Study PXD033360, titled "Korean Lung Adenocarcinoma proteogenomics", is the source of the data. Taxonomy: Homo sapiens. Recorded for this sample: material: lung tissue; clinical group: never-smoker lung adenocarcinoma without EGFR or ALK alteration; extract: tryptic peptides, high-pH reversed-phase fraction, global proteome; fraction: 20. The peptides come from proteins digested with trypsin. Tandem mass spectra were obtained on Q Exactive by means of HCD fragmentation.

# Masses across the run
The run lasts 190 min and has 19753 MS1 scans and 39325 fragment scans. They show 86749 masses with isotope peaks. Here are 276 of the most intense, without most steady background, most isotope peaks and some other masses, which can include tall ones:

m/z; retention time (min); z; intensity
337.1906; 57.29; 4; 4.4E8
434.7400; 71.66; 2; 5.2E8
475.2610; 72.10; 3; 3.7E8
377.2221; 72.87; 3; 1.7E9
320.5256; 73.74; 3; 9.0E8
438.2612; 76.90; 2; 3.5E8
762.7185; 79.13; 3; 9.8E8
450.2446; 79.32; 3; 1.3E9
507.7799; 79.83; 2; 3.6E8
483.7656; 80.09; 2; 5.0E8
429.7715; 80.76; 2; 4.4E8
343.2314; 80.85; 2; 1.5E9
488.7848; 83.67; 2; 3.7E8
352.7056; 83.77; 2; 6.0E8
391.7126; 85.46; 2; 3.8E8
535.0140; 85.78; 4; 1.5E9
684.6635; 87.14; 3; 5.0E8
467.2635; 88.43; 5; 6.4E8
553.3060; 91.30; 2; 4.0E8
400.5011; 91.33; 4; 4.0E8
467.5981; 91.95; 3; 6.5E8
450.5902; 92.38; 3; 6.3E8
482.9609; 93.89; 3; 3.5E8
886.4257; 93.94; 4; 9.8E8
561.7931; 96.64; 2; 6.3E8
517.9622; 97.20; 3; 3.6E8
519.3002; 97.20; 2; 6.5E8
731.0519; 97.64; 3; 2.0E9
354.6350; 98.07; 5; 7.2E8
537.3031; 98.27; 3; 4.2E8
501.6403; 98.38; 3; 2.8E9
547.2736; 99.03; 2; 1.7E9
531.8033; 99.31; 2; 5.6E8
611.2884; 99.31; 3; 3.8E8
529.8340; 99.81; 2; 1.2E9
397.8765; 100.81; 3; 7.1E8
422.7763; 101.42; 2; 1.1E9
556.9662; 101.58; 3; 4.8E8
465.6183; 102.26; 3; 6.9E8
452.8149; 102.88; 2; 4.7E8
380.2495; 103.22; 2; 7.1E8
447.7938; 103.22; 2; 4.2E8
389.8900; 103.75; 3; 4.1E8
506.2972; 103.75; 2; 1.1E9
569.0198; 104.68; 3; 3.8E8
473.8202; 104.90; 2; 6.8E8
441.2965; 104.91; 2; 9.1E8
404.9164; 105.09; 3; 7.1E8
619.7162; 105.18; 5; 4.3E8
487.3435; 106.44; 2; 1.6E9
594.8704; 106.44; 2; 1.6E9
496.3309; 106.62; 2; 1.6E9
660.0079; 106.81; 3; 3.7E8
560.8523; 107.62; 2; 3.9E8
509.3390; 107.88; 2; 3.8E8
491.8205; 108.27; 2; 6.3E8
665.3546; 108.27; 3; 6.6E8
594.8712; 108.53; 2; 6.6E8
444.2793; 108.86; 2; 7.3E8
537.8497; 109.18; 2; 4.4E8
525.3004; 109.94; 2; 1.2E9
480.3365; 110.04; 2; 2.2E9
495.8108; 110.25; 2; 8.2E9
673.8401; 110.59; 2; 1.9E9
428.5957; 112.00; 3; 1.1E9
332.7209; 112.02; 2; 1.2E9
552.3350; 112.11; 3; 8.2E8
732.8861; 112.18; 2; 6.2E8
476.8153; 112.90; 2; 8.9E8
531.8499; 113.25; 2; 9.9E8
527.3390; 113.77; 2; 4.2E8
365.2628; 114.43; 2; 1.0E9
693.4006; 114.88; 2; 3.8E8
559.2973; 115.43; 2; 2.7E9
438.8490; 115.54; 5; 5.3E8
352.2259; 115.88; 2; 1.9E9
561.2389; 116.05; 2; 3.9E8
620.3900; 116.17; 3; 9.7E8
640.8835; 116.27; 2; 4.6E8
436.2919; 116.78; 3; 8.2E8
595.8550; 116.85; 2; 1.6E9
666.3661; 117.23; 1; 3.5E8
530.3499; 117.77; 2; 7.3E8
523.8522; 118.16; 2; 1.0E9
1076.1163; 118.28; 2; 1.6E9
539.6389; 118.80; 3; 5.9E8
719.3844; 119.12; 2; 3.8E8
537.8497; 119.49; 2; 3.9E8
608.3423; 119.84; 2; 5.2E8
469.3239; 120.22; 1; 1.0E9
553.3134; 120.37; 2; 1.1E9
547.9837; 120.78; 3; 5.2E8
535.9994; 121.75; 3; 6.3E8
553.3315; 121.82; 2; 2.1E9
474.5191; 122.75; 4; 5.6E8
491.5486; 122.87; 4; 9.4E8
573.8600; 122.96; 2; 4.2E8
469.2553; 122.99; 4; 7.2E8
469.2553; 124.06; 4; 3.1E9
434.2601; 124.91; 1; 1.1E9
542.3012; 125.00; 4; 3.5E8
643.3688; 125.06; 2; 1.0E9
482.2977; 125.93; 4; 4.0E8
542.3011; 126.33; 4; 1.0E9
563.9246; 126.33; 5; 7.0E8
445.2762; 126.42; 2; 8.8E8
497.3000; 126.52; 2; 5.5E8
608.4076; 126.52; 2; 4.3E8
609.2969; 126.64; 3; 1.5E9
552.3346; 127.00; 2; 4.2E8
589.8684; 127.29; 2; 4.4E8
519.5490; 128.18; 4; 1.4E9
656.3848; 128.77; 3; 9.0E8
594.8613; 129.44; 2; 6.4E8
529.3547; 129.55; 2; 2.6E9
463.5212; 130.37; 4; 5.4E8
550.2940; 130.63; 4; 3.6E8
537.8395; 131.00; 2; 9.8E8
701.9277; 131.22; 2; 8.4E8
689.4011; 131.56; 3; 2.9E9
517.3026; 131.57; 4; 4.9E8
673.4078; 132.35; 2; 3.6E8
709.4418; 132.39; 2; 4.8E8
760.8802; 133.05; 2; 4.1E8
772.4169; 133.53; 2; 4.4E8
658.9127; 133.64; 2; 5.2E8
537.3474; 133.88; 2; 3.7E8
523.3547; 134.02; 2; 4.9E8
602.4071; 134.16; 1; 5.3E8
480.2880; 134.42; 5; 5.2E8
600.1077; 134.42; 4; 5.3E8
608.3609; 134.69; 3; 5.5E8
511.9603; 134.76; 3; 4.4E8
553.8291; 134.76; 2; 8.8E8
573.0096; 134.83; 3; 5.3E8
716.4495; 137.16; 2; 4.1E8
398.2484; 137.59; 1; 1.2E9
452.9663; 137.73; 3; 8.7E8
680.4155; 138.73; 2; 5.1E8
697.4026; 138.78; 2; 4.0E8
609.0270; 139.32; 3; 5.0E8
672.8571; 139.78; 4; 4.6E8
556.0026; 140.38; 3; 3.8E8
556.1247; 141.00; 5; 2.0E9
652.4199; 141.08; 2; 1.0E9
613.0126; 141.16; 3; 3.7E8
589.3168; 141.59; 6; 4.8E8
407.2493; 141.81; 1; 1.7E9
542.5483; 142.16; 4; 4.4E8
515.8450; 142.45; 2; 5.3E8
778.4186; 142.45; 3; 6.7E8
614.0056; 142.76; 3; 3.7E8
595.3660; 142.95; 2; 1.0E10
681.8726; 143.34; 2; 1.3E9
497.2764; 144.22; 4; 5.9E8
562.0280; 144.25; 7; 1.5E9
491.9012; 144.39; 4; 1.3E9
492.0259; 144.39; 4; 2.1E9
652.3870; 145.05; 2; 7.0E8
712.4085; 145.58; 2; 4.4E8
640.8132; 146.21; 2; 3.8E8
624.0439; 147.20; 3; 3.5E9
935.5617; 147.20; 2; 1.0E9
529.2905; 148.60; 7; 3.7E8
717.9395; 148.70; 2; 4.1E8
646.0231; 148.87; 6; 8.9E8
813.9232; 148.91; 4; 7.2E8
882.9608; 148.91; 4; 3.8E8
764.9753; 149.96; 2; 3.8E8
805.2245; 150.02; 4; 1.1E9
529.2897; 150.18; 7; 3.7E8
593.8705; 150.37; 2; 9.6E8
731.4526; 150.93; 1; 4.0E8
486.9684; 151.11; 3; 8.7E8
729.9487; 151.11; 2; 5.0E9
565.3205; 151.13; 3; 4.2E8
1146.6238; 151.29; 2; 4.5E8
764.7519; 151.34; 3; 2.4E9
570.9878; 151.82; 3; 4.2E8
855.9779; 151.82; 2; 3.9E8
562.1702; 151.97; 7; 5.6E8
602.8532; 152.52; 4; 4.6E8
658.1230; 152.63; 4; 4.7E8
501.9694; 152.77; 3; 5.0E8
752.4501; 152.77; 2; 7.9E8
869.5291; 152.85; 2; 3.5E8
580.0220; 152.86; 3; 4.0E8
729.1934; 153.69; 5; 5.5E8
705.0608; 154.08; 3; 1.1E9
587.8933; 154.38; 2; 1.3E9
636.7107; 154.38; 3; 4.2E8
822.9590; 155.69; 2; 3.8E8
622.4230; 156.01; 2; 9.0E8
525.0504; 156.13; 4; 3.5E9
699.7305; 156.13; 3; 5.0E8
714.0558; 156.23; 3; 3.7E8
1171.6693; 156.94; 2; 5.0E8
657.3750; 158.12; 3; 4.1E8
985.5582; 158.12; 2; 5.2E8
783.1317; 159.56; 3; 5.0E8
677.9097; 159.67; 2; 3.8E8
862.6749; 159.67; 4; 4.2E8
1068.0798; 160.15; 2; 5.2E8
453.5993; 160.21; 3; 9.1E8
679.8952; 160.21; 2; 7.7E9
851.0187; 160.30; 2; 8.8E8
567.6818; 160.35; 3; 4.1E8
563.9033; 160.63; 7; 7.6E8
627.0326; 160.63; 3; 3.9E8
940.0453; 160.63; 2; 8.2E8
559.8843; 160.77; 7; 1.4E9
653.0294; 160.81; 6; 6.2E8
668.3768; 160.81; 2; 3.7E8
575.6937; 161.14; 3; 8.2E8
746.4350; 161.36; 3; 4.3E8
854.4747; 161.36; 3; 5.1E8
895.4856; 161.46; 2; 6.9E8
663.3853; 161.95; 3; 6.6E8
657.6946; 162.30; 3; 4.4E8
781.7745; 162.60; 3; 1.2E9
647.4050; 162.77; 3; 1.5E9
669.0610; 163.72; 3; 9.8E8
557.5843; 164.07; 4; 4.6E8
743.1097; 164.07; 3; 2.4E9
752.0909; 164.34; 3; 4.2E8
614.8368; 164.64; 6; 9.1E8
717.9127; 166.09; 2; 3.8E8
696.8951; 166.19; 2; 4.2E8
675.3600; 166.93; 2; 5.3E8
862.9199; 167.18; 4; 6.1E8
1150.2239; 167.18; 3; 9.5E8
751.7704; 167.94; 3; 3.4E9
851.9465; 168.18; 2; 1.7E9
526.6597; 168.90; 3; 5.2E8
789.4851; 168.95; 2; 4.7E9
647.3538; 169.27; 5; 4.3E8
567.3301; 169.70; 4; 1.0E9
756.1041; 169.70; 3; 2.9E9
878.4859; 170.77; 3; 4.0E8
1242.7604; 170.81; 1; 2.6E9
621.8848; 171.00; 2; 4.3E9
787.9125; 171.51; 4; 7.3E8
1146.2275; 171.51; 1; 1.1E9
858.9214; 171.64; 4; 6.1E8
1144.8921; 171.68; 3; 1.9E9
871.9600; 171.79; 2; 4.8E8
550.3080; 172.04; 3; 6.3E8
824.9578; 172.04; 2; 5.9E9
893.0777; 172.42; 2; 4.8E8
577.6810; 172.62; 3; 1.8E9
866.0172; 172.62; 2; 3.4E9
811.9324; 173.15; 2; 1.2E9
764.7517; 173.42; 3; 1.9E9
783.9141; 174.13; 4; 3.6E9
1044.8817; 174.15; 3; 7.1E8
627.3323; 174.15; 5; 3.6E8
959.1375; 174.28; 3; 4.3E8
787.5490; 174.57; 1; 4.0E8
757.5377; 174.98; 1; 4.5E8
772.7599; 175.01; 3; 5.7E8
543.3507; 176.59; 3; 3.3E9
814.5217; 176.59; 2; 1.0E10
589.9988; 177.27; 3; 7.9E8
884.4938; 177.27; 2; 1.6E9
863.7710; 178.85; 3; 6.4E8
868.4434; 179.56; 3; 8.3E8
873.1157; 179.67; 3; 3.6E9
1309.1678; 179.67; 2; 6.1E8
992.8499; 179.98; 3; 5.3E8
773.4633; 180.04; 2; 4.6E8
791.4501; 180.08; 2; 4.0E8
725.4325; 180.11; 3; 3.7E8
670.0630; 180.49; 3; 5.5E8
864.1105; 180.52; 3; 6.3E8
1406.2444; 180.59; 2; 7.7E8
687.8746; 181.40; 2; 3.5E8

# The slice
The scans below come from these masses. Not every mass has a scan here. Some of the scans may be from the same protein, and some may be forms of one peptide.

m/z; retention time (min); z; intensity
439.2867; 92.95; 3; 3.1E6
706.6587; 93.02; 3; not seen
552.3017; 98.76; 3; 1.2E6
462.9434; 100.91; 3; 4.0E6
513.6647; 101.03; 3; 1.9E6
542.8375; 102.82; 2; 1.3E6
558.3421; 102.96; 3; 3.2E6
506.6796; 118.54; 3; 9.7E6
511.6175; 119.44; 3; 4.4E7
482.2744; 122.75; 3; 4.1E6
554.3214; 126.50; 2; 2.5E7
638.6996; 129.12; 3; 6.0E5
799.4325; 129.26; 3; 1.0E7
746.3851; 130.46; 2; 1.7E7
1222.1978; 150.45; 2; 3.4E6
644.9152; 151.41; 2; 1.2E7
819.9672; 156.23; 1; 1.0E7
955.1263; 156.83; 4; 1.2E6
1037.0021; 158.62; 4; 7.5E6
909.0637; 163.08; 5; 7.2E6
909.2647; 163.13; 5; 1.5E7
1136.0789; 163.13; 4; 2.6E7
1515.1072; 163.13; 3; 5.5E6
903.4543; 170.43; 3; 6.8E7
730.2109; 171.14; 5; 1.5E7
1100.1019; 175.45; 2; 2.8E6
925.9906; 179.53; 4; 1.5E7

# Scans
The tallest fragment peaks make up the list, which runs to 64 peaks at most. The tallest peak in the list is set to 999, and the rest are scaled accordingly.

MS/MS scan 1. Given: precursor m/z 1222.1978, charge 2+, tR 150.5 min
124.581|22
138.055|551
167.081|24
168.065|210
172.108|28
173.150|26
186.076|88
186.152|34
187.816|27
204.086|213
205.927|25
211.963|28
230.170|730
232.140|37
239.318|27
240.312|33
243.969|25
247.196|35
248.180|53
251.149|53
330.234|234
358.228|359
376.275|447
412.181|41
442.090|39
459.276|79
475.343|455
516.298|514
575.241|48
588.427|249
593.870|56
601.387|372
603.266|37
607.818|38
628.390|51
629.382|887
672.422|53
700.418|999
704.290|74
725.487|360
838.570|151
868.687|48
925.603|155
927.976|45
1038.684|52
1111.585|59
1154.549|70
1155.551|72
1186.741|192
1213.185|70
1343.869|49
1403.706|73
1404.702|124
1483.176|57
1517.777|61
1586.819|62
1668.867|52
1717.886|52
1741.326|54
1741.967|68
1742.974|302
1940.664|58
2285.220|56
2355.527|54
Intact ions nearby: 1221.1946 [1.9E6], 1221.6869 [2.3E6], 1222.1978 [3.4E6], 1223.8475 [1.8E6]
Ion assignments:
y1 376.275
y2 475.343
y3 588.427
y4 725.487
y5 838.570
y6 925.603
y7 1038.684
y13 1741.967
b1 358.228
b2 459.276
b3 516.298
b4 629.382
b5 700.418
b9 1111.585
b11 1403.706
a1 330.234
a4 601.387
a5 672.422
internal LH 251.149
internal PGQE 412.181
internal PGQEY 575.241
internal PGQEYE 704.290
cleaved tag 230.170
b11 iso1 1404.702
y13 iso1 1742.974
Candidate: [TMT6plex]-QTGLAPGQEYEISLHIVK[TMT6plex] via the M+2 peak (prob. 0.90) / [TMT6plex]-QTGLAPGQ[Deamidated]EYEISLHIVK[TMT6plex] via the M+1 peak (prob. 0.05)
Source protein: Tenascin (TNC, P24821)

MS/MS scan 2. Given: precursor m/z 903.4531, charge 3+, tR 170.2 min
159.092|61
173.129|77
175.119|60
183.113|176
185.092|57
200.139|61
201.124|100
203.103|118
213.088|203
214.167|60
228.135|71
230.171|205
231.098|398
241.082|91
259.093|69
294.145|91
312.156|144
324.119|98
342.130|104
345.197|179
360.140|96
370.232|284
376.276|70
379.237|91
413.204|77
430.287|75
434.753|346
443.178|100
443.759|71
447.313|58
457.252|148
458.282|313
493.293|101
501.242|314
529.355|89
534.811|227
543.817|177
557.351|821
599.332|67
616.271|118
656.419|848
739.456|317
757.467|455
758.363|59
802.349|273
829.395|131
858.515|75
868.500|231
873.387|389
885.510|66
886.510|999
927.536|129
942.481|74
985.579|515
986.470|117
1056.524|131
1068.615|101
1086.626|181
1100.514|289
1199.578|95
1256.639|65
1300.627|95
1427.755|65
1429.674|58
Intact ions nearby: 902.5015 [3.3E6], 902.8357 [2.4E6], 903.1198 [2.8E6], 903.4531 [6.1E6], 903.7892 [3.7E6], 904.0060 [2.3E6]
Ion assignments:
y1 175.119
b1 345.197
b2 458.282
b3 557.351
b4 656.419
b5 757.467
b6 886.510
b7 985.579
b8 1086.626
y4-64 501.242
y5-64 616.271
y6-64 802.349
y7-64 873.387
y8-64 986.470
y9-64 1100.514
y10-64 1199.578
y11-64 1300.627
y12-64 1429.674
b5-18 739.456
b6-18 868.500
b8-18 1068.615
b11-18 1427.755
a2 430.287
a3 529.355
a6 858.515
internal VT-28 173.129
internal VT-18 183.113
internal NL-28 200.139
internal VT 201.124
internal TE-28 203.103
internal TE-18 213.088
internal NL 228.135
internal TE 231.098
internal EE-18 241.082
internal EE 259.093
internal TEE-18 342.130
internal TEE 360.140
W immonium 159.092
cleaved tag 230.171
Candidate: [TMT6plex]-DLVVTEVTEETVNLAWDNEM[Oxidation]R (prob. 0.90)
Source protein: Tenascin (TNC, P24821)

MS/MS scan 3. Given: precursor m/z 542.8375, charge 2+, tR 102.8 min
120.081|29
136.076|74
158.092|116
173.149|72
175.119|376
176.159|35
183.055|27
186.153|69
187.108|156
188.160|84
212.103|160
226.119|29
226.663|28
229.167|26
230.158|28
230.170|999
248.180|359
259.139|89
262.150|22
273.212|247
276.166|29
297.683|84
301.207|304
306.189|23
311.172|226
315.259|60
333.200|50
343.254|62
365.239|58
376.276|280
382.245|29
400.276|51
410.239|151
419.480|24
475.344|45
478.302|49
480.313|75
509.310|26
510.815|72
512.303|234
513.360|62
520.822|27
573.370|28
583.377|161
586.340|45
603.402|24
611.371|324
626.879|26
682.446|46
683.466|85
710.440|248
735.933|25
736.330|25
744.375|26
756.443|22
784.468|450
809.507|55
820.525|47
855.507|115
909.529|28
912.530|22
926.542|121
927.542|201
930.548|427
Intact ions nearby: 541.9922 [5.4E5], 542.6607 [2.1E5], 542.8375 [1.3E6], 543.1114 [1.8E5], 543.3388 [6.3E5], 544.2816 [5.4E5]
Ion assignments:
y1 175.119
y2 276.166
y5 573.370
y7 784.468
b1 301.207
b3 512.303
b4 611.371
b5 710.440
b6 809.507
y1-17 158.092
y2-17 259.139
a1 273.212
a4 583.377
a5 682.446
internal PNV 311.172
internal PNVV 410.239
internal PNVVV 509.310
cleaved tag 230.170
Candidate: [TMT6plex]-APNVVVTR (prob. 0.99)
Source protein: Rho GDP-dissociation inhibitor 2 (ARHGDIB, P52566)

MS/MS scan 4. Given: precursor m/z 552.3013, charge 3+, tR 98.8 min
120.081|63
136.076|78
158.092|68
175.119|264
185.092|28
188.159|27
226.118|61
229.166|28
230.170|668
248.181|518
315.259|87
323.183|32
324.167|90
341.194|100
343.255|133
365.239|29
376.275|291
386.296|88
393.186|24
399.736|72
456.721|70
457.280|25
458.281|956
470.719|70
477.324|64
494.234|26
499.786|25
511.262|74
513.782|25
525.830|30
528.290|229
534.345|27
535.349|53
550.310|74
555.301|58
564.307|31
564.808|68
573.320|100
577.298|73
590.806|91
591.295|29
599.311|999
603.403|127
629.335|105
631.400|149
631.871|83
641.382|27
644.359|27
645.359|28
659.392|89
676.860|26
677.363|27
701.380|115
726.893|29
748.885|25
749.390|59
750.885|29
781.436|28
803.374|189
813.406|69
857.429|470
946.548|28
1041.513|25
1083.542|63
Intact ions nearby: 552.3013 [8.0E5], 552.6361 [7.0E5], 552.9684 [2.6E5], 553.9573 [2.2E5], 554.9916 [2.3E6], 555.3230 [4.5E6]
Ion assignments:
y1 175.119
y4 528.290
y5 629.335
y7 857.429
y10(2+) 599.311
b1 343.255
b2 458.281
b5(2+) 399.736
b7(2+) 513.782
b8(2+) 564.307
b10(2+) 676.860
y1-17 158.092
y4-17 511.262
y9-17 1083.542
b5-17 781.436
b8-18(2+) 555.301
a1 315.259
internal PS 185.092
internal PQ 226.118
internal PSR-18 323.183
internal PSR 341.194
cleaved tag 230.170
b10(2+) iso1 677.363
Candidate: [TMT6plex]-IDPSRPMTPQQR (prob. 0.99)
Source protein: Adipocyte enhancer-binding protein 1 (AEBP1, Q8IUX7)

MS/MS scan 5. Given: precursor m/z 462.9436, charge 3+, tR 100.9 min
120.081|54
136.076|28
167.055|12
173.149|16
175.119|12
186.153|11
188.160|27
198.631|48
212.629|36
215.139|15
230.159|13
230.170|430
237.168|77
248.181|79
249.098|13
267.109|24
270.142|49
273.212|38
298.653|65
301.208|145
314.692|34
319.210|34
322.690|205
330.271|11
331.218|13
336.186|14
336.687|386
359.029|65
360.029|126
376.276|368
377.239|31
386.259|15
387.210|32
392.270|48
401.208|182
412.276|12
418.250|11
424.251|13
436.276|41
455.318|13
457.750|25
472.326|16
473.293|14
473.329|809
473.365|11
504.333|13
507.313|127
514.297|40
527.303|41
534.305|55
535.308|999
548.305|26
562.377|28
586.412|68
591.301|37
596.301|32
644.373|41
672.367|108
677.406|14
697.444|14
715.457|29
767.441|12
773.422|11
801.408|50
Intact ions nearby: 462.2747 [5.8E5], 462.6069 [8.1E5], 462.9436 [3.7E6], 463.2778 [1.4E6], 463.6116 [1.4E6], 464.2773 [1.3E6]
Ion assignments:
y1 376.276
y2 473.329
y2(2+) 237.168
y3 586.412
y4 715.457
b1 301.208
b3 535.308
b4 672.367
b4(2+) 336.687
b5 801.408
b5(2+) 401.208
b6(2+) 457.750
y2-18 455.318
y4-18 697.444
y5-17(2+) 418.250
a1 273.212
a2 436.276
a3 507.313
a4 644.373
internal HE-18 249.098
internal HE 267.109
Y immonium 136.076
cleaved tag 230.170
Candidate: [TMT6plex]-AYAHELPK[TMT6plex] (prob. 0.99)
Source protein: Large ribosomal subunit protein uL18 (RPL5, P46777)

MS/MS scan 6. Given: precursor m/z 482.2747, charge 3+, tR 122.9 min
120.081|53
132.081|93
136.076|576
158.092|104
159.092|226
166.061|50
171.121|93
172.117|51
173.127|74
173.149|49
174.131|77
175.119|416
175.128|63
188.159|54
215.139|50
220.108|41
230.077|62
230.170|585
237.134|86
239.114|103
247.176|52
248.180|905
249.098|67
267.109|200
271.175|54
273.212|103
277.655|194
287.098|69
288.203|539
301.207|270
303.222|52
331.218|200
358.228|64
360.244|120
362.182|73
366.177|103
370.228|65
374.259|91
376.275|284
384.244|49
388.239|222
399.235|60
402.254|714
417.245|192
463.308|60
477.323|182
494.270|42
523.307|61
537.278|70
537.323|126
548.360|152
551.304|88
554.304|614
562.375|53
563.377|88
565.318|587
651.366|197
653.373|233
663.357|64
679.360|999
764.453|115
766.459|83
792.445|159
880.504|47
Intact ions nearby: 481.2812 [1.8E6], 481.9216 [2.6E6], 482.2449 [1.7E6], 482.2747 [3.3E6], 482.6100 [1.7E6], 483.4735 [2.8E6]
Ion assignments:
y1 175.119
y2 288.203
y3 417.245
y4 554.304
y4(2+) 277.655
y5 653.373
y6 766.459
y7 880.504
b1 331.218
b2 402.254
b3 565.318
b4 679.360
b5 792.445
y1-17 158.092
y2-17 271.175
y3-18 399.235
y4-17 537.278
b2-18 384.244
a1 303.222
a2 374.259
a3 537.323
a4 651.366
a5 764.453
internal VH 237.134
internal HE-28 239.114
internal HE-18 249.098
internal HE 267.109
internal VHE 366.177
Y immonium 136.076
cleaved tag 230.170
Candidate: [TMT6plex]-TAYNLVHELR (prob. 0.99)
Source protein: Trafficking protein particle complex subunit 11 (TRAPPC11, Q7Z392)

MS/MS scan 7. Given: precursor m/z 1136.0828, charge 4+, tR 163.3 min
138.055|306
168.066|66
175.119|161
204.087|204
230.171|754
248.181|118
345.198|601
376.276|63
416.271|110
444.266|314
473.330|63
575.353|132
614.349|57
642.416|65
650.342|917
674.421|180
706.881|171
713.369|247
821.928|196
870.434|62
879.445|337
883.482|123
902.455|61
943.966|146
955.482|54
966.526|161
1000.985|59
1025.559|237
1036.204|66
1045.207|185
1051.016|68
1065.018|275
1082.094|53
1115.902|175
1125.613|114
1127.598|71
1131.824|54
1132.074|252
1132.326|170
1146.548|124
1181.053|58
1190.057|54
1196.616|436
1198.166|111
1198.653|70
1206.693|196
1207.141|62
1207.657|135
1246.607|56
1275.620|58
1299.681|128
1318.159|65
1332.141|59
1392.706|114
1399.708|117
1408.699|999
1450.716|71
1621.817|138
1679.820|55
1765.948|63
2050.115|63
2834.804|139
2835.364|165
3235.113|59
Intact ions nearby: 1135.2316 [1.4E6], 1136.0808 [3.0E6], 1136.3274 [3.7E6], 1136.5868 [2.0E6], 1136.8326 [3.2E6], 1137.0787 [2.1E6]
Ion assignments:
y1 175.119
y5 575.353
y6 674.421
y8 966.526
y10 1196.616
y12 1408.699
y13 1765.948
y13(2+) 883.482
y16 2050.115
y16(2+) 1025.559
y17(2+) 1082.094
y18(2+) 1125.613
y19(2+) 1207.141
y22(2+) 1392.706
y26(2+) 1621.817
y35(3+) 1399.708
b1 345.198
b2 444.266
b5 713.369
b10 1299.681
b10(2+) 650.342
b11(2+) 706.881
b13(2+) 821.928
b14(2+) 879.445
b15(2+) 943.966
b16(2+) 1000.985
b17(2+) 1065.018
b18(2+) 1146.548
b19(2+) 1190.057
b20(2+) 1246.607
b22(2+) 1332.141
b24(3+) 1045.207
b26(3+) 1115.902
b14-18(2+) 870.434
b19-18(2+) 1181.053
a2 416.271
parent-17(4+) 1131.824
internal GNLK[TMT6plex] 642.416
cleaved tag 230.171
parent-17(4+) iso1 1132.074
parent-17(4+) iso2 1132.326
Candidate: [TMT6plex]-DVPGDRTTIDLTEDENQYSIGNLK[TMT6plex]PDTEYEVSLISR (prob. 0.99)
Source protein: Tenascin (TNC, P24821)

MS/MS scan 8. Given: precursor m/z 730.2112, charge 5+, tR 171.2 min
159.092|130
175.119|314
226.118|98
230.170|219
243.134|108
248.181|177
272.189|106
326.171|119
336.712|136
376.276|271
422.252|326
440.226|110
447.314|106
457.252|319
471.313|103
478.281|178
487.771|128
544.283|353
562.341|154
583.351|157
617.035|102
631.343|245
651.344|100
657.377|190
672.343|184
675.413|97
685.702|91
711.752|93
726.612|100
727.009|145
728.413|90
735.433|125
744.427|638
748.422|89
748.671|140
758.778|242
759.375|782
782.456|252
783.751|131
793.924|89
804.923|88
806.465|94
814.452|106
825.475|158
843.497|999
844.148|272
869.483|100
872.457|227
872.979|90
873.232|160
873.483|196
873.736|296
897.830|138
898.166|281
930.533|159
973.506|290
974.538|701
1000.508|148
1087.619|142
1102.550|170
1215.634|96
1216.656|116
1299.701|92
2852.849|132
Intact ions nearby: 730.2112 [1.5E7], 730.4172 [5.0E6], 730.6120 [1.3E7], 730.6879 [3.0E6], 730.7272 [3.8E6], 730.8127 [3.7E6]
Ion assignments:
y1 175.119
y4(2+) 272.189
y5(2+) 336.712
y12(2+) 651.344
y20(3+) 685.702
y26(3+) 897.830
b4 657.377
b5 728.413
b7(2+) 478.281
b9(2+) 583.351
b11(2+) 675.413
b20(3+) 758.778
b21(3+) 782.456
b24(3+) 844.148
y8-17 1000.508
b15-17(2+) 930.533
parent-17(5+) 726.612
cleaved tag 230.170
y26(3+) iso1 898.166
Candidate: [TMT6plex]-GQLEAARPLLALERELAAAAAAGGVSEEELVRR via the M+1 peak (prob. 0.90)
Source protein: Tumor necrosis factor alpha-induced protein 2 (TNFAIP2, Q03169)

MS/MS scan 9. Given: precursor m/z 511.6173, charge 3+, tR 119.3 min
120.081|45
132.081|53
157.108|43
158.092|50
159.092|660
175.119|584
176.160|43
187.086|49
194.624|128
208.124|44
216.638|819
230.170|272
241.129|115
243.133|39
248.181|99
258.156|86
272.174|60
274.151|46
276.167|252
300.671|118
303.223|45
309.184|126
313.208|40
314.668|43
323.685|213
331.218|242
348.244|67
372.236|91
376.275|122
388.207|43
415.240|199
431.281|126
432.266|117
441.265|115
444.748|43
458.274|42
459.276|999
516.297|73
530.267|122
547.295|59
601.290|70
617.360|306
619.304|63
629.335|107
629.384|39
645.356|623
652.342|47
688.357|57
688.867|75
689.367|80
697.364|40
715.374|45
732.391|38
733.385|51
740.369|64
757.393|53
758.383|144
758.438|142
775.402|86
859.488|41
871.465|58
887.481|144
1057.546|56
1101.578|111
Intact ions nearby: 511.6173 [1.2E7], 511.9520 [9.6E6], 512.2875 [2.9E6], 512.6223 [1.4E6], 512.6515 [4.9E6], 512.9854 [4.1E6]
Ion assignments:
y1 175.119
y3 432.266
y3(2+) 216.638
y4 547.295
y4(2+) 274.151
y5(2+) 323.685
y6 775.402
y6(2+) 388.207
y7(2+) 444.748
b1 331.218
b2 459.276
b3 645.356
b4 758.438
b5 887.481
b7 1101.578
y1-18 157.108
y1-17 158.092
y2-18 313.208
y3-17 415.240
y3-17(2+) 208.124
y4-17 530.267
y5-17 629.335
y6-18 757.393
y6-17 758.383
y7-17 871.465
y8-17 1057.546
b2-18 441.265
a1 303.223
a2 431.281
a3 617.360
a5 859.488
internal IE 243.133
internal TR 258.156
W immonium 159.092
cleaved tag 230.170
Candidate: [TMT6plex]-TQWIEVDTRR (prob. 0.99)
Source protein: Adipocyte enhancer-binding protein 1 (AEBP1, Q8IUX7)

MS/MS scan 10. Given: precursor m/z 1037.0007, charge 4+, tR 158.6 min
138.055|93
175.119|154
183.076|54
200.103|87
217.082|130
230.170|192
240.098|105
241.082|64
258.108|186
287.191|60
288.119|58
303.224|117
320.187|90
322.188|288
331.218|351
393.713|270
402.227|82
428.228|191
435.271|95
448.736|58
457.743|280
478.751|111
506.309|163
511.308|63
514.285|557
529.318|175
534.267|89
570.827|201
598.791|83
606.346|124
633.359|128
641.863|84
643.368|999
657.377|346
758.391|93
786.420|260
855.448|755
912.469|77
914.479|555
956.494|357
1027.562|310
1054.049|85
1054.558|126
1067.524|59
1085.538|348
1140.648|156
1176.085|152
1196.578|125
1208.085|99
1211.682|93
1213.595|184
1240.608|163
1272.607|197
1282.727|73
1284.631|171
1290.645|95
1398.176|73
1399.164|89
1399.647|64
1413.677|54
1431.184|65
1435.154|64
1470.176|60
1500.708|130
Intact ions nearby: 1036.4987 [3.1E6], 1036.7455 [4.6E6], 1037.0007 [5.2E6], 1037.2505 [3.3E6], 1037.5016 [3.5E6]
Ion assignments:
y1 175.119
y2 322.188
y3 435.271
y4 506.309
y5 643.368
y6 758.391
y7 855.448
y7(2+) 428.228
y8 956.494
y8(2+) 478.751
y9 1085.538
y10 1213.595
y11 1284.631
y12 1413.677
y13 1500.708
b1 331.218
b3 529.318
b4 657.377
b5 786.420
b6 914.479
b7 1027.562
b8 1140.648
b9 1211.682
b10 1282.727
b21(2+) 1208.085
b22(2+) 1272.607
y9-18 1067.524
y9-18(2+) 534.267
y10-17 1196.578
y10-17(2+) 598.791
b3-18 511.308
a1 303.224
internal AQ 200.103
internal SE 217.082
internal QE-18 240.098
internal QE 258.108
internal SEA 288.119
cleaved tag 230.170
Candidate: [TMT6plex]-TPTQEQLLAAAM[Oxidation]AAARGEDEDEVSEAQETPDHAIFR via the M+2 peak (prob. 0.99)
Source protein: Adipocyte enhancer-binding protein 1 (AEBP1, Q8IUX7)

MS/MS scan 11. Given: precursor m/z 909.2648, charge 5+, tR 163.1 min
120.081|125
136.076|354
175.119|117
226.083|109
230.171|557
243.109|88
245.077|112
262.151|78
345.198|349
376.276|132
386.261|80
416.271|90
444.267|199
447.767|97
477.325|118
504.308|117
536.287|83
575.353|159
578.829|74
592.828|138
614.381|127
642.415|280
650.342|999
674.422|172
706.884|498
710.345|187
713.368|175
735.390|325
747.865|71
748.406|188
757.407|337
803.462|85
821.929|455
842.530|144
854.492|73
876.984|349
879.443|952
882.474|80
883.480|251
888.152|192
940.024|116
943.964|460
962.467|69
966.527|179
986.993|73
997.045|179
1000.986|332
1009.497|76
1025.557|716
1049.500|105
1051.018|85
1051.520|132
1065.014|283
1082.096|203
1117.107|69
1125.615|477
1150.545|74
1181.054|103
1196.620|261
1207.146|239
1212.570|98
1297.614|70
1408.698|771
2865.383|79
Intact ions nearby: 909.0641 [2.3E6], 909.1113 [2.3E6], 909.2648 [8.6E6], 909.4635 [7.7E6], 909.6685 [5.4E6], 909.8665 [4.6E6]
Ion assignments:
y1 175.119
y2 262.151
y5 575.353
y6 674.422
y7 803.462
y8 966.527
y10 1196.620
y12 1408.698
y13(2+) 883.480
y14(2+) 940.024
y15(2+) 997.045
y16(2+) 1025.557
y17(2+) 1082.096
y18(2+) 1125.615
y19(2+) 1207.146
b1 345.198
b2 444.267
b5 713.368
b8(2+) 536.287
b9(2+) 592.828
b10(2+) 650.342
b11(2+) 706.884
b12(2+) 757.407
b13(2+) 821.929
b14(2+) 879.443
b15(2+) 943.964
b16(2+) 1000.986
b17(2+) 1065.014
y18-17(2+) 1117.107
b12-18(2+) 748.406
b19-18(2+) 1181.054
a2 416.271
internal NQ 243.109
internal ED 245.077
internal GNLK[TMT6plex] 642.415
Y immonium 136.076
cleaved tag 230.171
Candidate: [TMT6plex]-DVPGDRTTIDLTEDENQYSIGNLK[TMT6plex]PDTEYEVSLISR via the M+1 peak (prob. 0.99)
Source protein: Tenascin (TNC, P24821)

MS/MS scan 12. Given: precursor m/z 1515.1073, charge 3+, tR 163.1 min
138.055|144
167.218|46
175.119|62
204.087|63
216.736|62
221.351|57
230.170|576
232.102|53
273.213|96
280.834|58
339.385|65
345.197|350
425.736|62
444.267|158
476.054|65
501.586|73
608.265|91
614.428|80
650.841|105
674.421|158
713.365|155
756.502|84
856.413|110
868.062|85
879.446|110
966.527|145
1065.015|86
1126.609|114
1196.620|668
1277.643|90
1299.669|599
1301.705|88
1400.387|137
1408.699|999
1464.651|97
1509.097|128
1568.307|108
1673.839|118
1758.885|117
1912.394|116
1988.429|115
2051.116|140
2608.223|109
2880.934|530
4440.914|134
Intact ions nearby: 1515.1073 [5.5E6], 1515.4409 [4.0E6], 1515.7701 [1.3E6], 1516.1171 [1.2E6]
Ion assignments:
y1 175.119
y6 674.421
y8 966.527
y10 1196.620
y12 1408.699
b1 345.197
b2 444.267
b5 713.365
b10 1299.669
b14(2+) 879.446
b17(2+) 1065.015
cleaved tag 230.170
Candidate: [TMT6plex]-DVPGDRTTIDLTEDENQYSIGNLK[TMT6plex]PDTEYEVSLISR via the M+2 peak (prob. 0.70) / [TMT6plex]-DVPGDRTTIDLTEDENQYSIGN[Deamidated]LK[TMT6plex]PDTEYEVSLISR via the M+1 peak (prob. 0.15)
Source protein: Tenascin (TNC, P24821)

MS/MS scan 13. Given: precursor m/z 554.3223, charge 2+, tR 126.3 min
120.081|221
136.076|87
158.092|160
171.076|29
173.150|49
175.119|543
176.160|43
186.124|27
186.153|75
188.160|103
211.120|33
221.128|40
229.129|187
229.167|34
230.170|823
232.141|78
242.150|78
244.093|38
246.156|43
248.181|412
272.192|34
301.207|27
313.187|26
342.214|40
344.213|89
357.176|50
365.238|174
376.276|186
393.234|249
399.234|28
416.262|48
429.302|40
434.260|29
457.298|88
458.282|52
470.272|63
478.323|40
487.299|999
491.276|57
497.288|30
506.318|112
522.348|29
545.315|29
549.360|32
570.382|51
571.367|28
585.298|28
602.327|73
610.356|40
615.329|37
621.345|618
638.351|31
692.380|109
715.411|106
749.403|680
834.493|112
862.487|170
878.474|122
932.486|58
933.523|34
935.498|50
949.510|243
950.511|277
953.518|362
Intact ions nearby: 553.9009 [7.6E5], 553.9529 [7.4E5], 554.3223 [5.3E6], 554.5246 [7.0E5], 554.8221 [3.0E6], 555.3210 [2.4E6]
Ion assignments:
y1 175.119
y2 246.156
y4 416.262
y5 487.299
y6 602.327
y7 715.411
b1 393.234
b2 506.318
b3 621.345
b4 692.380
b5 749.403
b6 862.487
b7 933.523
y1-17 158.092
y2-17 229.129
y3-17 342.214
y4-17 399.234
y5-17 470.272
y6-17 585.298
a1 365.238
a2 478.323
a6 834.493
parent-18(2+) 545.315
internal AGL 242.150
internal DAG 244.093
internal AGLA 313.187
internal LDAG 357.176
Y immonium 136.076
cleaved tag 230.170
Candidate: [TMT6plex]-YLDAGLAR (prob. 0.99)
Source protein: Large ribosomal subunit protein uL18 (RPL5, P46777)

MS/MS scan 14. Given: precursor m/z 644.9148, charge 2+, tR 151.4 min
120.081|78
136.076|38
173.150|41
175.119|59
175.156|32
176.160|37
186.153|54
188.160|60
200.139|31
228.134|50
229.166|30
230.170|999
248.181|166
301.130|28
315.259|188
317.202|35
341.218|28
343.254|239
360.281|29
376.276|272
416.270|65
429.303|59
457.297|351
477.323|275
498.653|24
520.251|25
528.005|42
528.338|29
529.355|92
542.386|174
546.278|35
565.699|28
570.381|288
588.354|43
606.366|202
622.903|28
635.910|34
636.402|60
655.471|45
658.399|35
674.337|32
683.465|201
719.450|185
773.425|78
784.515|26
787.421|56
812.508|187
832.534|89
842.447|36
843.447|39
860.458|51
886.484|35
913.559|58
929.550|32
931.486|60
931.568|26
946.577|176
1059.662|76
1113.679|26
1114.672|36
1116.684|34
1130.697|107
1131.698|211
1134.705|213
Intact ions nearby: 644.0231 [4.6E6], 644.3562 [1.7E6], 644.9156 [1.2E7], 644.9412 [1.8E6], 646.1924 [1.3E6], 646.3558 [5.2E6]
Ion assignments:
y1 376.276
y2 477.323
y3 606.366
y4 719.450
y5 832.534
y6 946.577
b1 343.254
b2 457.297
b3 570.381
b4 683.465
b5 812.508
b6 913.559
y3-18 588.354
y6-17 929.550
a1 315.259
a2 429.303
a3 542.386
a4 655.471
a5 784.515
parent-18(2+) 635.910
parent-17(2+) 636.402
internal NL-28 200.139
internal NL 228.134
internal NLL 341.218
cleaved tag 230.170
Candidate: [TMT6plex]-LNLLETK[TMT6plex] (prob. 0.85) / [TMT6plex]-INIIETK[TMT6plex] (prob. 0.10)
Source protein: Protein PAT1 homolog 1 (PATL1, Q86TB9) (or a close relative)
Likely also present: [TMT6plex]-SVLEDSALVLQYHAR (3+), giving y1 175.119, b2 416.270, b3 529.355, y4 546.278, b4 658.399, y5 674.337, b5 773.425, y6 787.421, b6 860.458, y7 886.484

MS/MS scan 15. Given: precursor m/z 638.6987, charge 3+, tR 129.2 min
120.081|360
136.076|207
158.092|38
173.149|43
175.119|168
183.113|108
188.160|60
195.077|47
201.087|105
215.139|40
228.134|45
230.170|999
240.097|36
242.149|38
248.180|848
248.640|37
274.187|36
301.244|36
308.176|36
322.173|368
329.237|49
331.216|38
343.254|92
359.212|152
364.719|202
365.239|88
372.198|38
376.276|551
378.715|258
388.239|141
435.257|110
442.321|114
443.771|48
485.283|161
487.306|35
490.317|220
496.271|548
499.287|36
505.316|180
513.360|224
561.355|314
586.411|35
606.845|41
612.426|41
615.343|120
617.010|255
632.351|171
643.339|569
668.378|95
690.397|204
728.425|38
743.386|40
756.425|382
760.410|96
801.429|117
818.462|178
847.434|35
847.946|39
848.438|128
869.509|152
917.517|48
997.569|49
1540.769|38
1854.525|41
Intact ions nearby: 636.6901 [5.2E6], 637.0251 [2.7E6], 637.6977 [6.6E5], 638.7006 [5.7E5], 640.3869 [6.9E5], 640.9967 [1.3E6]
Ion assignments:
y1 376.276
y2 490.317
y3 561.355
y4 690.397
y5 818.462
y6 917.517
b1 359.212
b2 496.271
b2(2+) 248.640
b3 643.339
b3(2+) 322.173
b4 756.425
b4(2+) 378.715
b5 869.509
b5(2+) 435.257
b6 997.569
b6(2+) 499.287
y5-17 801.429
a1 331.216
a3 615.343
a4 728.425
internal EA 201.087
internal QV 228.134
internal IQ 242.149
F immonium 120.081
cleaved tag 230.170
Candidate: [TMT6plex]-EHFIIQVQEANK[TMT6plex] (prob. 0.99)
Source protein: Tenascin (TNC, P24821)

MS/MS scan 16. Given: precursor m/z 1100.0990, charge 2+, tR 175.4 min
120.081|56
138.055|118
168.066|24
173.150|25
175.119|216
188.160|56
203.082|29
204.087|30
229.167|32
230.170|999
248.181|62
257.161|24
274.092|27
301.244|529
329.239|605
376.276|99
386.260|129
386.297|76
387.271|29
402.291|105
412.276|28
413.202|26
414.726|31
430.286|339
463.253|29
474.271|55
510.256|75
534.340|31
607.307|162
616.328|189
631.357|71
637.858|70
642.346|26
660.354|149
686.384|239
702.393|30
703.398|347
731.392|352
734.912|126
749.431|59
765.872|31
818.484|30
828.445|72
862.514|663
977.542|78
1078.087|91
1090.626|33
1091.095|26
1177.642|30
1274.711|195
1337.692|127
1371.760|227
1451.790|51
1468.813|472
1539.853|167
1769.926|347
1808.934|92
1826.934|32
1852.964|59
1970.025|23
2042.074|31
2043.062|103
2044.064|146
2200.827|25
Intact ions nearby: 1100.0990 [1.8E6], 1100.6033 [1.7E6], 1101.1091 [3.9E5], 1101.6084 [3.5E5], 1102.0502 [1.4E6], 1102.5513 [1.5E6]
Ion assignments: none made
Candidate: no peptide assigned

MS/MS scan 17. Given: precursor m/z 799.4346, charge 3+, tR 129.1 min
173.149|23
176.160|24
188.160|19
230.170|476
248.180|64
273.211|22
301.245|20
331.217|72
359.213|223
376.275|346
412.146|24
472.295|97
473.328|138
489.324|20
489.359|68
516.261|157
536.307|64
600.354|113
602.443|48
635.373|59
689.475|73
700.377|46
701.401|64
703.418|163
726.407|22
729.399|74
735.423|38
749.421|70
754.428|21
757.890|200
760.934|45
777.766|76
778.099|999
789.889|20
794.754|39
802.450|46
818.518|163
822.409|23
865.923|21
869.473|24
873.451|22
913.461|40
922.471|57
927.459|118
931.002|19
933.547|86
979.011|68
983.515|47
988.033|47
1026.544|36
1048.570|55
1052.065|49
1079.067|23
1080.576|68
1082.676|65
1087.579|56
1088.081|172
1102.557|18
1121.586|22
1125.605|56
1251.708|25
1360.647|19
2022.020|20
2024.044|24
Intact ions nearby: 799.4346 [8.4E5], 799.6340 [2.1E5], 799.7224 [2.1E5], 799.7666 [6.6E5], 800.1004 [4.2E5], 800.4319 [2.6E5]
Ion assignments:
y1 376.275
y2 489.359
y3 602.443
y4 689.475
y5 818.518
y6 933.547
y7 1048.570
y8(2+) 703.418
y9(2+) 760.934
b1 359.213
b2 472.295
b3 600.354
b4 729.399
b9(2+) 789.889
b6-64 927.459
a1 331.217
a4 701.401
parent-64(3+) 778.099
cleaved tag 230.170
Candidate: [TMT6plex]-ELQEM[Oxidation]DK[TMT6plex]DDESLIK[TMT6plex] (prob. 0.99)
Source protein: Rho GDP-dissociation inhibitor 2 (ARHGDIB, P52566)

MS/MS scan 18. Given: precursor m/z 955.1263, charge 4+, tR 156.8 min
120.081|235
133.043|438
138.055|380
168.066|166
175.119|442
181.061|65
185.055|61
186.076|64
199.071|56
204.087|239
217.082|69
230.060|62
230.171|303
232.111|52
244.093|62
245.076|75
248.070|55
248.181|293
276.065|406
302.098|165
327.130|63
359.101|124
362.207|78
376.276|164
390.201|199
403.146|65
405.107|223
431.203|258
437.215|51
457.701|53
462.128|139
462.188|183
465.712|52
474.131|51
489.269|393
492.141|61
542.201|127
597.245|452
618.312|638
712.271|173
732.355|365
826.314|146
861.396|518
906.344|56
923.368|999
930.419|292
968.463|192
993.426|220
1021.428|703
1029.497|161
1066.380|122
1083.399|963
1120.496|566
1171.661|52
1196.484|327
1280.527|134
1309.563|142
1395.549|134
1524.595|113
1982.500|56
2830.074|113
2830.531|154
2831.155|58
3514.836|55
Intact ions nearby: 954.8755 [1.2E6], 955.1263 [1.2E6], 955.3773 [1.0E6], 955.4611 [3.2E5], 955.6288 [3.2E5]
Ion assignments:
y1 175.119
y3 437.215
y4 597.245
y5 712.271
y6 826.314
y7 923.368
y7(2+) 462.188
y8 1083.399
y8(2+) 542.201
y9 1196.484
y10 1309.563
b1 390.201
b2 489.269
b3 618.312
b4 732.355
b5 861.396
b6 1021.428
b7 1120.496
b8 1280.527
b9 1395.549
b10 1524.595
y7-17 906.344
y8-17 1066.380
a1 362.207
internal SE-18 199.071
internal SE 217.082
internal C[Carbamidomethyl]S-18 230.060
internal EN 244.093
internal DE 245.076
internal C[Carbamidomethyl]S 248.070
internal C[Carbamidomethyl]D 276.065
internal DEG 302.098
internal PND 327.130
internal TGED 403.146
internal C[Carbamidomethyl]DE 405.107
internal C[Carbamidomethyl]DEG 462.128
internal EDC[Carbamidomethyl]S 492.141
F immonium 120.081
C(cam) immonium 133.043
cleaved tag 230.171
Candidate: [TMT6plex]-C[Carbamidomethyl]VENEC[Carbamidomethyl]VC[Carbamidomethyl]DEGFTGEDC[Carbamidomethyl]SELIC[Carbamidomethyl]PNDC[Carbamidomethyl]FDR via the M+2 peak (prob. 0.99)
Source protein: Tenascin (TNC, P24821)

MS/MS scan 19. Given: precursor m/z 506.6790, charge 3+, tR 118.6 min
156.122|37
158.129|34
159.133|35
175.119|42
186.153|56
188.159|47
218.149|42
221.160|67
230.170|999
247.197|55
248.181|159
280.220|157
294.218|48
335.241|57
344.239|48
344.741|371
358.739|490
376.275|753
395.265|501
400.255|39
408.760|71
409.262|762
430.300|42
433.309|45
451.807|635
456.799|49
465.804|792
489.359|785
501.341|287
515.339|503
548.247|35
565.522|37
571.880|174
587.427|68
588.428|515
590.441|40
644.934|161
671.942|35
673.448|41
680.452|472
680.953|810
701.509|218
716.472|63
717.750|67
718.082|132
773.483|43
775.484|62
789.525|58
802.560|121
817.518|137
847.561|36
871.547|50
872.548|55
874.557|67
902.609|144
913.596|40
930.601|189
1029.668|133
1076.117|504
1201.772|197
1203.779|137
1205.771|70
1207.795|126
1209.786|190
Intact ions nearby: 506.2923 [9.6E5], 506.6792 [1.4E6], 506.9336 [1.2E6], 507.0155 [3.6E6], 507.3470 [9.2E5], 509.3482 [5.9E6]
Ion assignments:
y1 376.275
y2 489.359
y3 588.428
y4 701.509
y5 802.560
b1 587.427
b1(2+) 294.218
b2 716.472
b2(2+) 358.739
b3 817.518
b3(2+) 409.262
b4 930.601
b4(2+) 465.804
b5 1029.668
b5(2+) 515.339
b6(2+) 571.880
y6-18 913.596
b3-18(2+) 400.255
b4-18(2+) 456.799
a3 789.525
a4 902.609
cleaved tag 230.170
Candidate: [TMT6plex]-K[TMT6plex]ETIVLK[TMT6plex] (prob. 0.90) / [TMT6plex]-K[TMT6plex]ETLVLK[TMT6plex] (prob. 0.05)
Source protein: Rho GDP-dissociation inhibitor 2 (ARHGDIB, P52566) (or a close relative)

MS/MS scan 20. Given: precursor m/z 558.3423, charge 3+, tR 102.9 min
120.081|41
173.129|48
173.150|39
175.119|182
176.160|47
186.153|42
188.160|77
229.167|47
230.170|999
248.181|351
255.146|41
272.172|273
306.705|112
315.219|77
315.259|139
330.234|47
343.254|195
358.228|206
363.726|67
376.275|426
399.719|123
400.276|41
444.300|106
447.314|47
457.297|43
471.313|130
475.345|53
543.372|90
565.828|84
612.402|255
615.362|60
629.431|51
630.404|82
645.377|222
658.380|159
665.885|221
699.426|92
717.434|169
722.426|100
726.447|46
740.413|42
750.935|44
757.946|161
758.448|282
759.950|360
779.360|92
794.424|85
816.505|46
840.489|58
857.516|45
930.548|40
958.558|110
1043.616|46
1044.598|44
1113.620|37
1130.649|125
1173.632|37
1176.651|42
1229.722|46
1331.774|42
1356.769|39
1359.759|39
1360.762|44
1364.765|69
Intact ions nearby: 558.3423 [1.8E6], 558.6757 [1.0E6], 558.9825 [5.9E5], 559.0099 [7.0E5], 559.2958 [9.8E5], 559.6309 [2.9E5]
Ion assignments:
y1 376.275
y3 629.431
y3(2+) 315.219
y5 857.516
y7 1043.616
y8 1130.649
y8(2+) 565.828
y9 1229.722
y9(2+) 615.362
y10(2+) 665.885
b1 343.254
b2 444.300
b3 543.372
b4 630.404
b5 717.434
b6 816.505
b7 930.548
b8 1044.598
y3-17(2+) 306.705
y4-17 726.447
y4-17(2+) 363.726
y5-17 840.489
y8-17 1113.620
b5-18 699.426
a1 315.259
cleaved tag 230.170
Candidate: [TMT6plex]-LTVSSVNNPRK[TMT6plex] (prob. 0.99)
Source protein: Protein PAT1 homolog 1 (PATL1, Q86TB9)

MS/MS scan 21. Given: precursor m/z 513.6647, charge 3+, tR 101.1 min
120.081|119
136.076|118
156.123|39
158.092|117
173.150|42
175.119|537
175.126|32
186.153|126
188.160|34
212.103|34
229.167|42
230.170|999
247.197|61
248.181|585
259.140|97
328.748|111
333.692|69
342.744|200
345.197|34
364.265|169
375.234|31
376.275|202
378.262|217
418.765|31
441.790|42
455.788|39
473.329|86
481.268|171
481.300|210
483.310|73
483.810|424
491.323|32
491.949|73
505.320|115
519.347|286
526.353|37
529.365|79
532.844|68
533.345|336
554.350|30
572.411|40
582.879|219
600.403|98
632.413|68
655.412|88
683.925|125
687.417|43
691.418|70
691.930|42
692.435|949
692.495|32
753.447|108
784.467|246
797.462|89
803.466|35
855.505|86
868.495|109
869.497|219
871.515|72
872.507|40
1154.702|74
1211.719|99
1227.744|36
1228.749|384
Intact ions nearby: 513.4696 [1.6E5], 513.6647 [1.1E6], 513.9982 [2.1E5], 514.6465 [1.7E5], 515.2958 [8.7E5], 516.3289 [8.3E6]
Ion assignments:
y1 175.119
y3 375.234
y6 687.417
y7 784.467
y8 855.505
b2(2+) 342.744
b3(2+) 378.262
b5(2+) 483.810
b6(2+) 533.345
b7(2+) 582.879
b8(2+) 632.413
y1-17 158.092
y2-17 259.140
internal K[TMT6plex]AP 526.353
cleaved tag 230.170
Candidate: [TMT6plex]-PK[TMT6plex]APNVVVTR (prob. 0.99)
Source protein: Rho GDP-dissociation inhibitor 2 (ARHGDIB, P52566)

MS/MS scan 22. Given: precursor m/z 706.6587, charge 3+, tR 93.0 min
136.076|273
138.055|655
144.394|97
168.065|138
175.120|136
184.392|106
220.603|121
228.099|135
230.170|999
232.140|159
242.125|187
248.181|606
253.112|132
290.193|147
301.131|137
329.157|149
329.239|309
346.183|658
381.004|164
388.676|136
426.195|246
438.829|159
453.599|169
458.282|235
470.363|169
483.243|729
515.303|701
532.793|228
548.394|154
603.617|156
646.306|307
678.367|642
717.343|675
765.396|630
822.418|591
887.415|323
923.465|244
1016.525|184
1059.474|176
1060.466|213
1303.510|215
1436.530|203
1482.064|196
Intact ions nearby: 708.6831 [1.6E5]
Ion assignments:
y1 175.120
y2 232.140
y3 346.183
y4 483.243
y4(2+) 242.125
y5 646.306
y6 717.343
b1 329.239
b2 458.282
b3 515.303
b4 678.367
b5 765.396
b6 822.418
b7 923.465
y3-17 329.157
y8-64 887.415
internal YH 301.131
Y immonium 136.076
cleaved tag 230.170
Candidate: [TMT6plex]-VEGYSGTAGDSM[Oxidation]AYHNGR via the M+1 peak (prob. 0.99)
Source protein: Tenascin (TNC, P24821)

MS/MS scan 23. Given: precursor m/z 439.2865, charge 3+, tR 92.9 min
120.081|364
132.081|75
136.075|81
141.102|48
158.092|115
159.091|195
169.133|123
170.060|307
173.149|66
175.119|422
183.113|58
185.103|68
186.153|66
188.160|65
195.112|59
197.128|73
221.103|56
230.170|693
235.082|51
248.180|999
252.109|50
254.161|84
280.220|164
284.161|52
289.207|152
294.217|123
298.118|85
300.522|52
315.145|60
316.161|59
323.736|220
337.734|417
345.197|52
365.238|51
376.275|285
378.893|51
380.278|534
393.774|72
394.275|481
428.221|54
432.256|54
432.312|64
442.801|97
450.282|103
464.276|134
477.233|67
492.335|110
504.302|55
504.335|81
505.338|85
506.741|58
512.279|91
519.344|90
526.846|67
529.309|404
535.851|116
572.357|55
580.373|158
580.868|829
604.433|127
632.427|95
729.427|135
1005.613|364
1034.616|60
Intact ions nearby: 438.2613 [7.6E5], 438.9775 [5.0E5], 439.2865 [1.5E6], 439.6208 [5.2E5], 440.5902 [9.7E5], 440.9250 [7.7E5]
Ion assignments:
y1 175.119
y4 432.256
y5 529.309
y7 729.427
b1(2+) 294.217
b2(2+) 337.734
b3(2+) 394.275
b4(2+) 442.801
b5(2+) 492.335
b6(2+) 535.851
y1-17 158.092
y3-17 316.161
y5-17 512.279
b6-18(2+) 526.846
internal PVS 284.161
cleaved tag 230.170
Candidate: [TMT6plex]-K[TMT6plex]SIPVSAR (prob. 0.99)
Source protein: Tenascin (TNC, P24821)

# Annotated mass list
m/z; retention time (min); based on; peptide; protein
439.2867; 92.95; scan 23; [TMT6plex]-K[TMT6plex]SIPVSAR; TNC
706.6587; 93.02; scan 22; [TMT6plex]-VEGYSGTAGDSM[Oxidation]AYHNGR via the M+1 peak; TNC
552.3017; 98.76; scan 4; [TMT6plex]-IDPSRPMTPQQR; AEBP1
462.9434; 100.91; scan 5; [TMT6plex]-AYAHELPK[TMT6plex]; RPL5
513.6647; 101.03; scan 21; [TMT6plex]-PK[TMT6plex]APNVVVTR; ARHGDIB
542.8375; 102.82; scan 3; [TMT6plex]-APNVVVTR; ARHGDIB
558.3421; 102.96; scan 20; [TMT6plex]-LTVSSVNNPRK[TMT6plex]; PATL1
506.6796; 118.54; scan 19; [TMT6plex]-K[TMT6plex]ETIVLK[TMT6plex]; ARHGDIB (or a close relative)
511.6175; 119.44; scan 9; [TMT6plex]-TQWIEVDTRR; AEBP1
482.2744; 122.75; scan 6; [TMT6plex]-TAYNLVHELR; TRAPPC11
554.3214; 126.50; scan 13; [TMT6plex]-YLDAGLAR; RPL5
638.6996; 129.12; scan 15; [TMT6plex]-EHFIIQVQEANK[TMT6plex]; TNC
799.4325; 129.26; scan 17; [TMT6plex]-ELQEM[Oxidation]DK[TMT6plex]DDESLIK[TMT6plex]; ARHGDIB
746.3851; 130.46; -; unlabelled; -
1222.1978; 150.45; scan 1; [TMT6plex]-QTGLAPGQEYEISLHIVK[TMT6plex] via the M+2 peak; TNC
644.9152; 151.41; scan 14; [TMT6plex]-LNLLETK[TMT6plex]; PATL1 (or a close relative)
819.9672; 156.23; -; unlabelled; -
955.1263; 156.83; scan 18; [TMT6plex]-C[Carbamidomethyl]VENEC[Carbamidomethyl]VC[Carbamidomethyl]DEGFTGEDC[Carbamidomethyl]SELIC[Carbamidomethyl]PNDC[Carbamidomethyl]FDR via the M+2 peak; TNC
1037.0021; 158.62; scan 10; [TMT6plex]-TPTQEQLLAAAM[Oxidation]AAARGEDEDEVSEAQETPDHAIFR via the M+2 peak; AEBP1
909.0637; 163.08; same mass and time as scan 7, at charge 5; [TMT6plex]-DVPGDRTTIDLTEDENQYSIGNLK[TMT6plex]PDTEYEVSLISR; TNC
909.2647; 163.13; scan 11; [TMT6plex]-DVPGDRTTIDLTEDENQYSIGNLK[TMT6plex]PDTEYEVSLISR via the M+1 peak; TNC
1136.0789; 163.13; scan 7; [TMT6plex]-DVPGDRTTIDLTEDENQYSIGNLK[TMT6plex]PDTEYEVSLISR; TNC
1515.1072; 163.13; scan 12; [TMT6plex]-DVPGDRTTIDLTEDENQYSIGNLK[TMT6plex]PDTEYEVSLISR via the M+2 peak (uncertain); TNC
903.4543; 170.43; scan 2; [TMT6plex]-DLVVTEVTEETVNLAWDNEM[Oxidation]R; TNC
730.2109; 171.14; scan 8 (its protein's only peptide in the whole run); [TMT6plex]-GQLEAARPLLALERELAAAAAAGGVSEEELVRR via the M+1 peak; TNFAIP2 (rests on one peptide)
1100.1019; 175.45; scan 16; unlabelled; -
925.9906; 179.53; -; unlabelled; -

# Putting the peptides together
- Scans 1, 2, 7, 11, 12, 15, 18, 22 and 23: 7 peptides of Tenascin (TNC, P24821). These scans cover residues 294-322, 628-648, 700-707, 770-787, 841-876, 1102-1113 and 2103-2120 of its 2201 residues.
- Scans 3, 17, 19 and 21: 4 peptides of Rho GDP-dissociation inhibitor 2 (ARHGDIB, P52566). These scans cover residues 34-47, 62-71 and 96-102 of its 201 residues. 1 of the peptides could also come from a close relative.
- Scans 4, 9 and 10: 3 peptides of Adipocyte enhancer-binding protein 1 (AEBP1, Q8IUX7). These scans cover residues 441-450, 778-813 and 1005-1016 of its 1158 residues.
- Scans 5 and 13: 2 peptides of Large ribosomal subunit protein uL18 (RPL5, P46777). These scans cover residues 78-85 and 145-152 of its 297 residues.
- Scans 14 and 20: 2 peptides of Protein PAT1 homolog 1 (PATL1, Q86TB9). These scans cover residues 485-495 and 756-762 of its 770 residues. 1 of the peptides could also come from a close relative.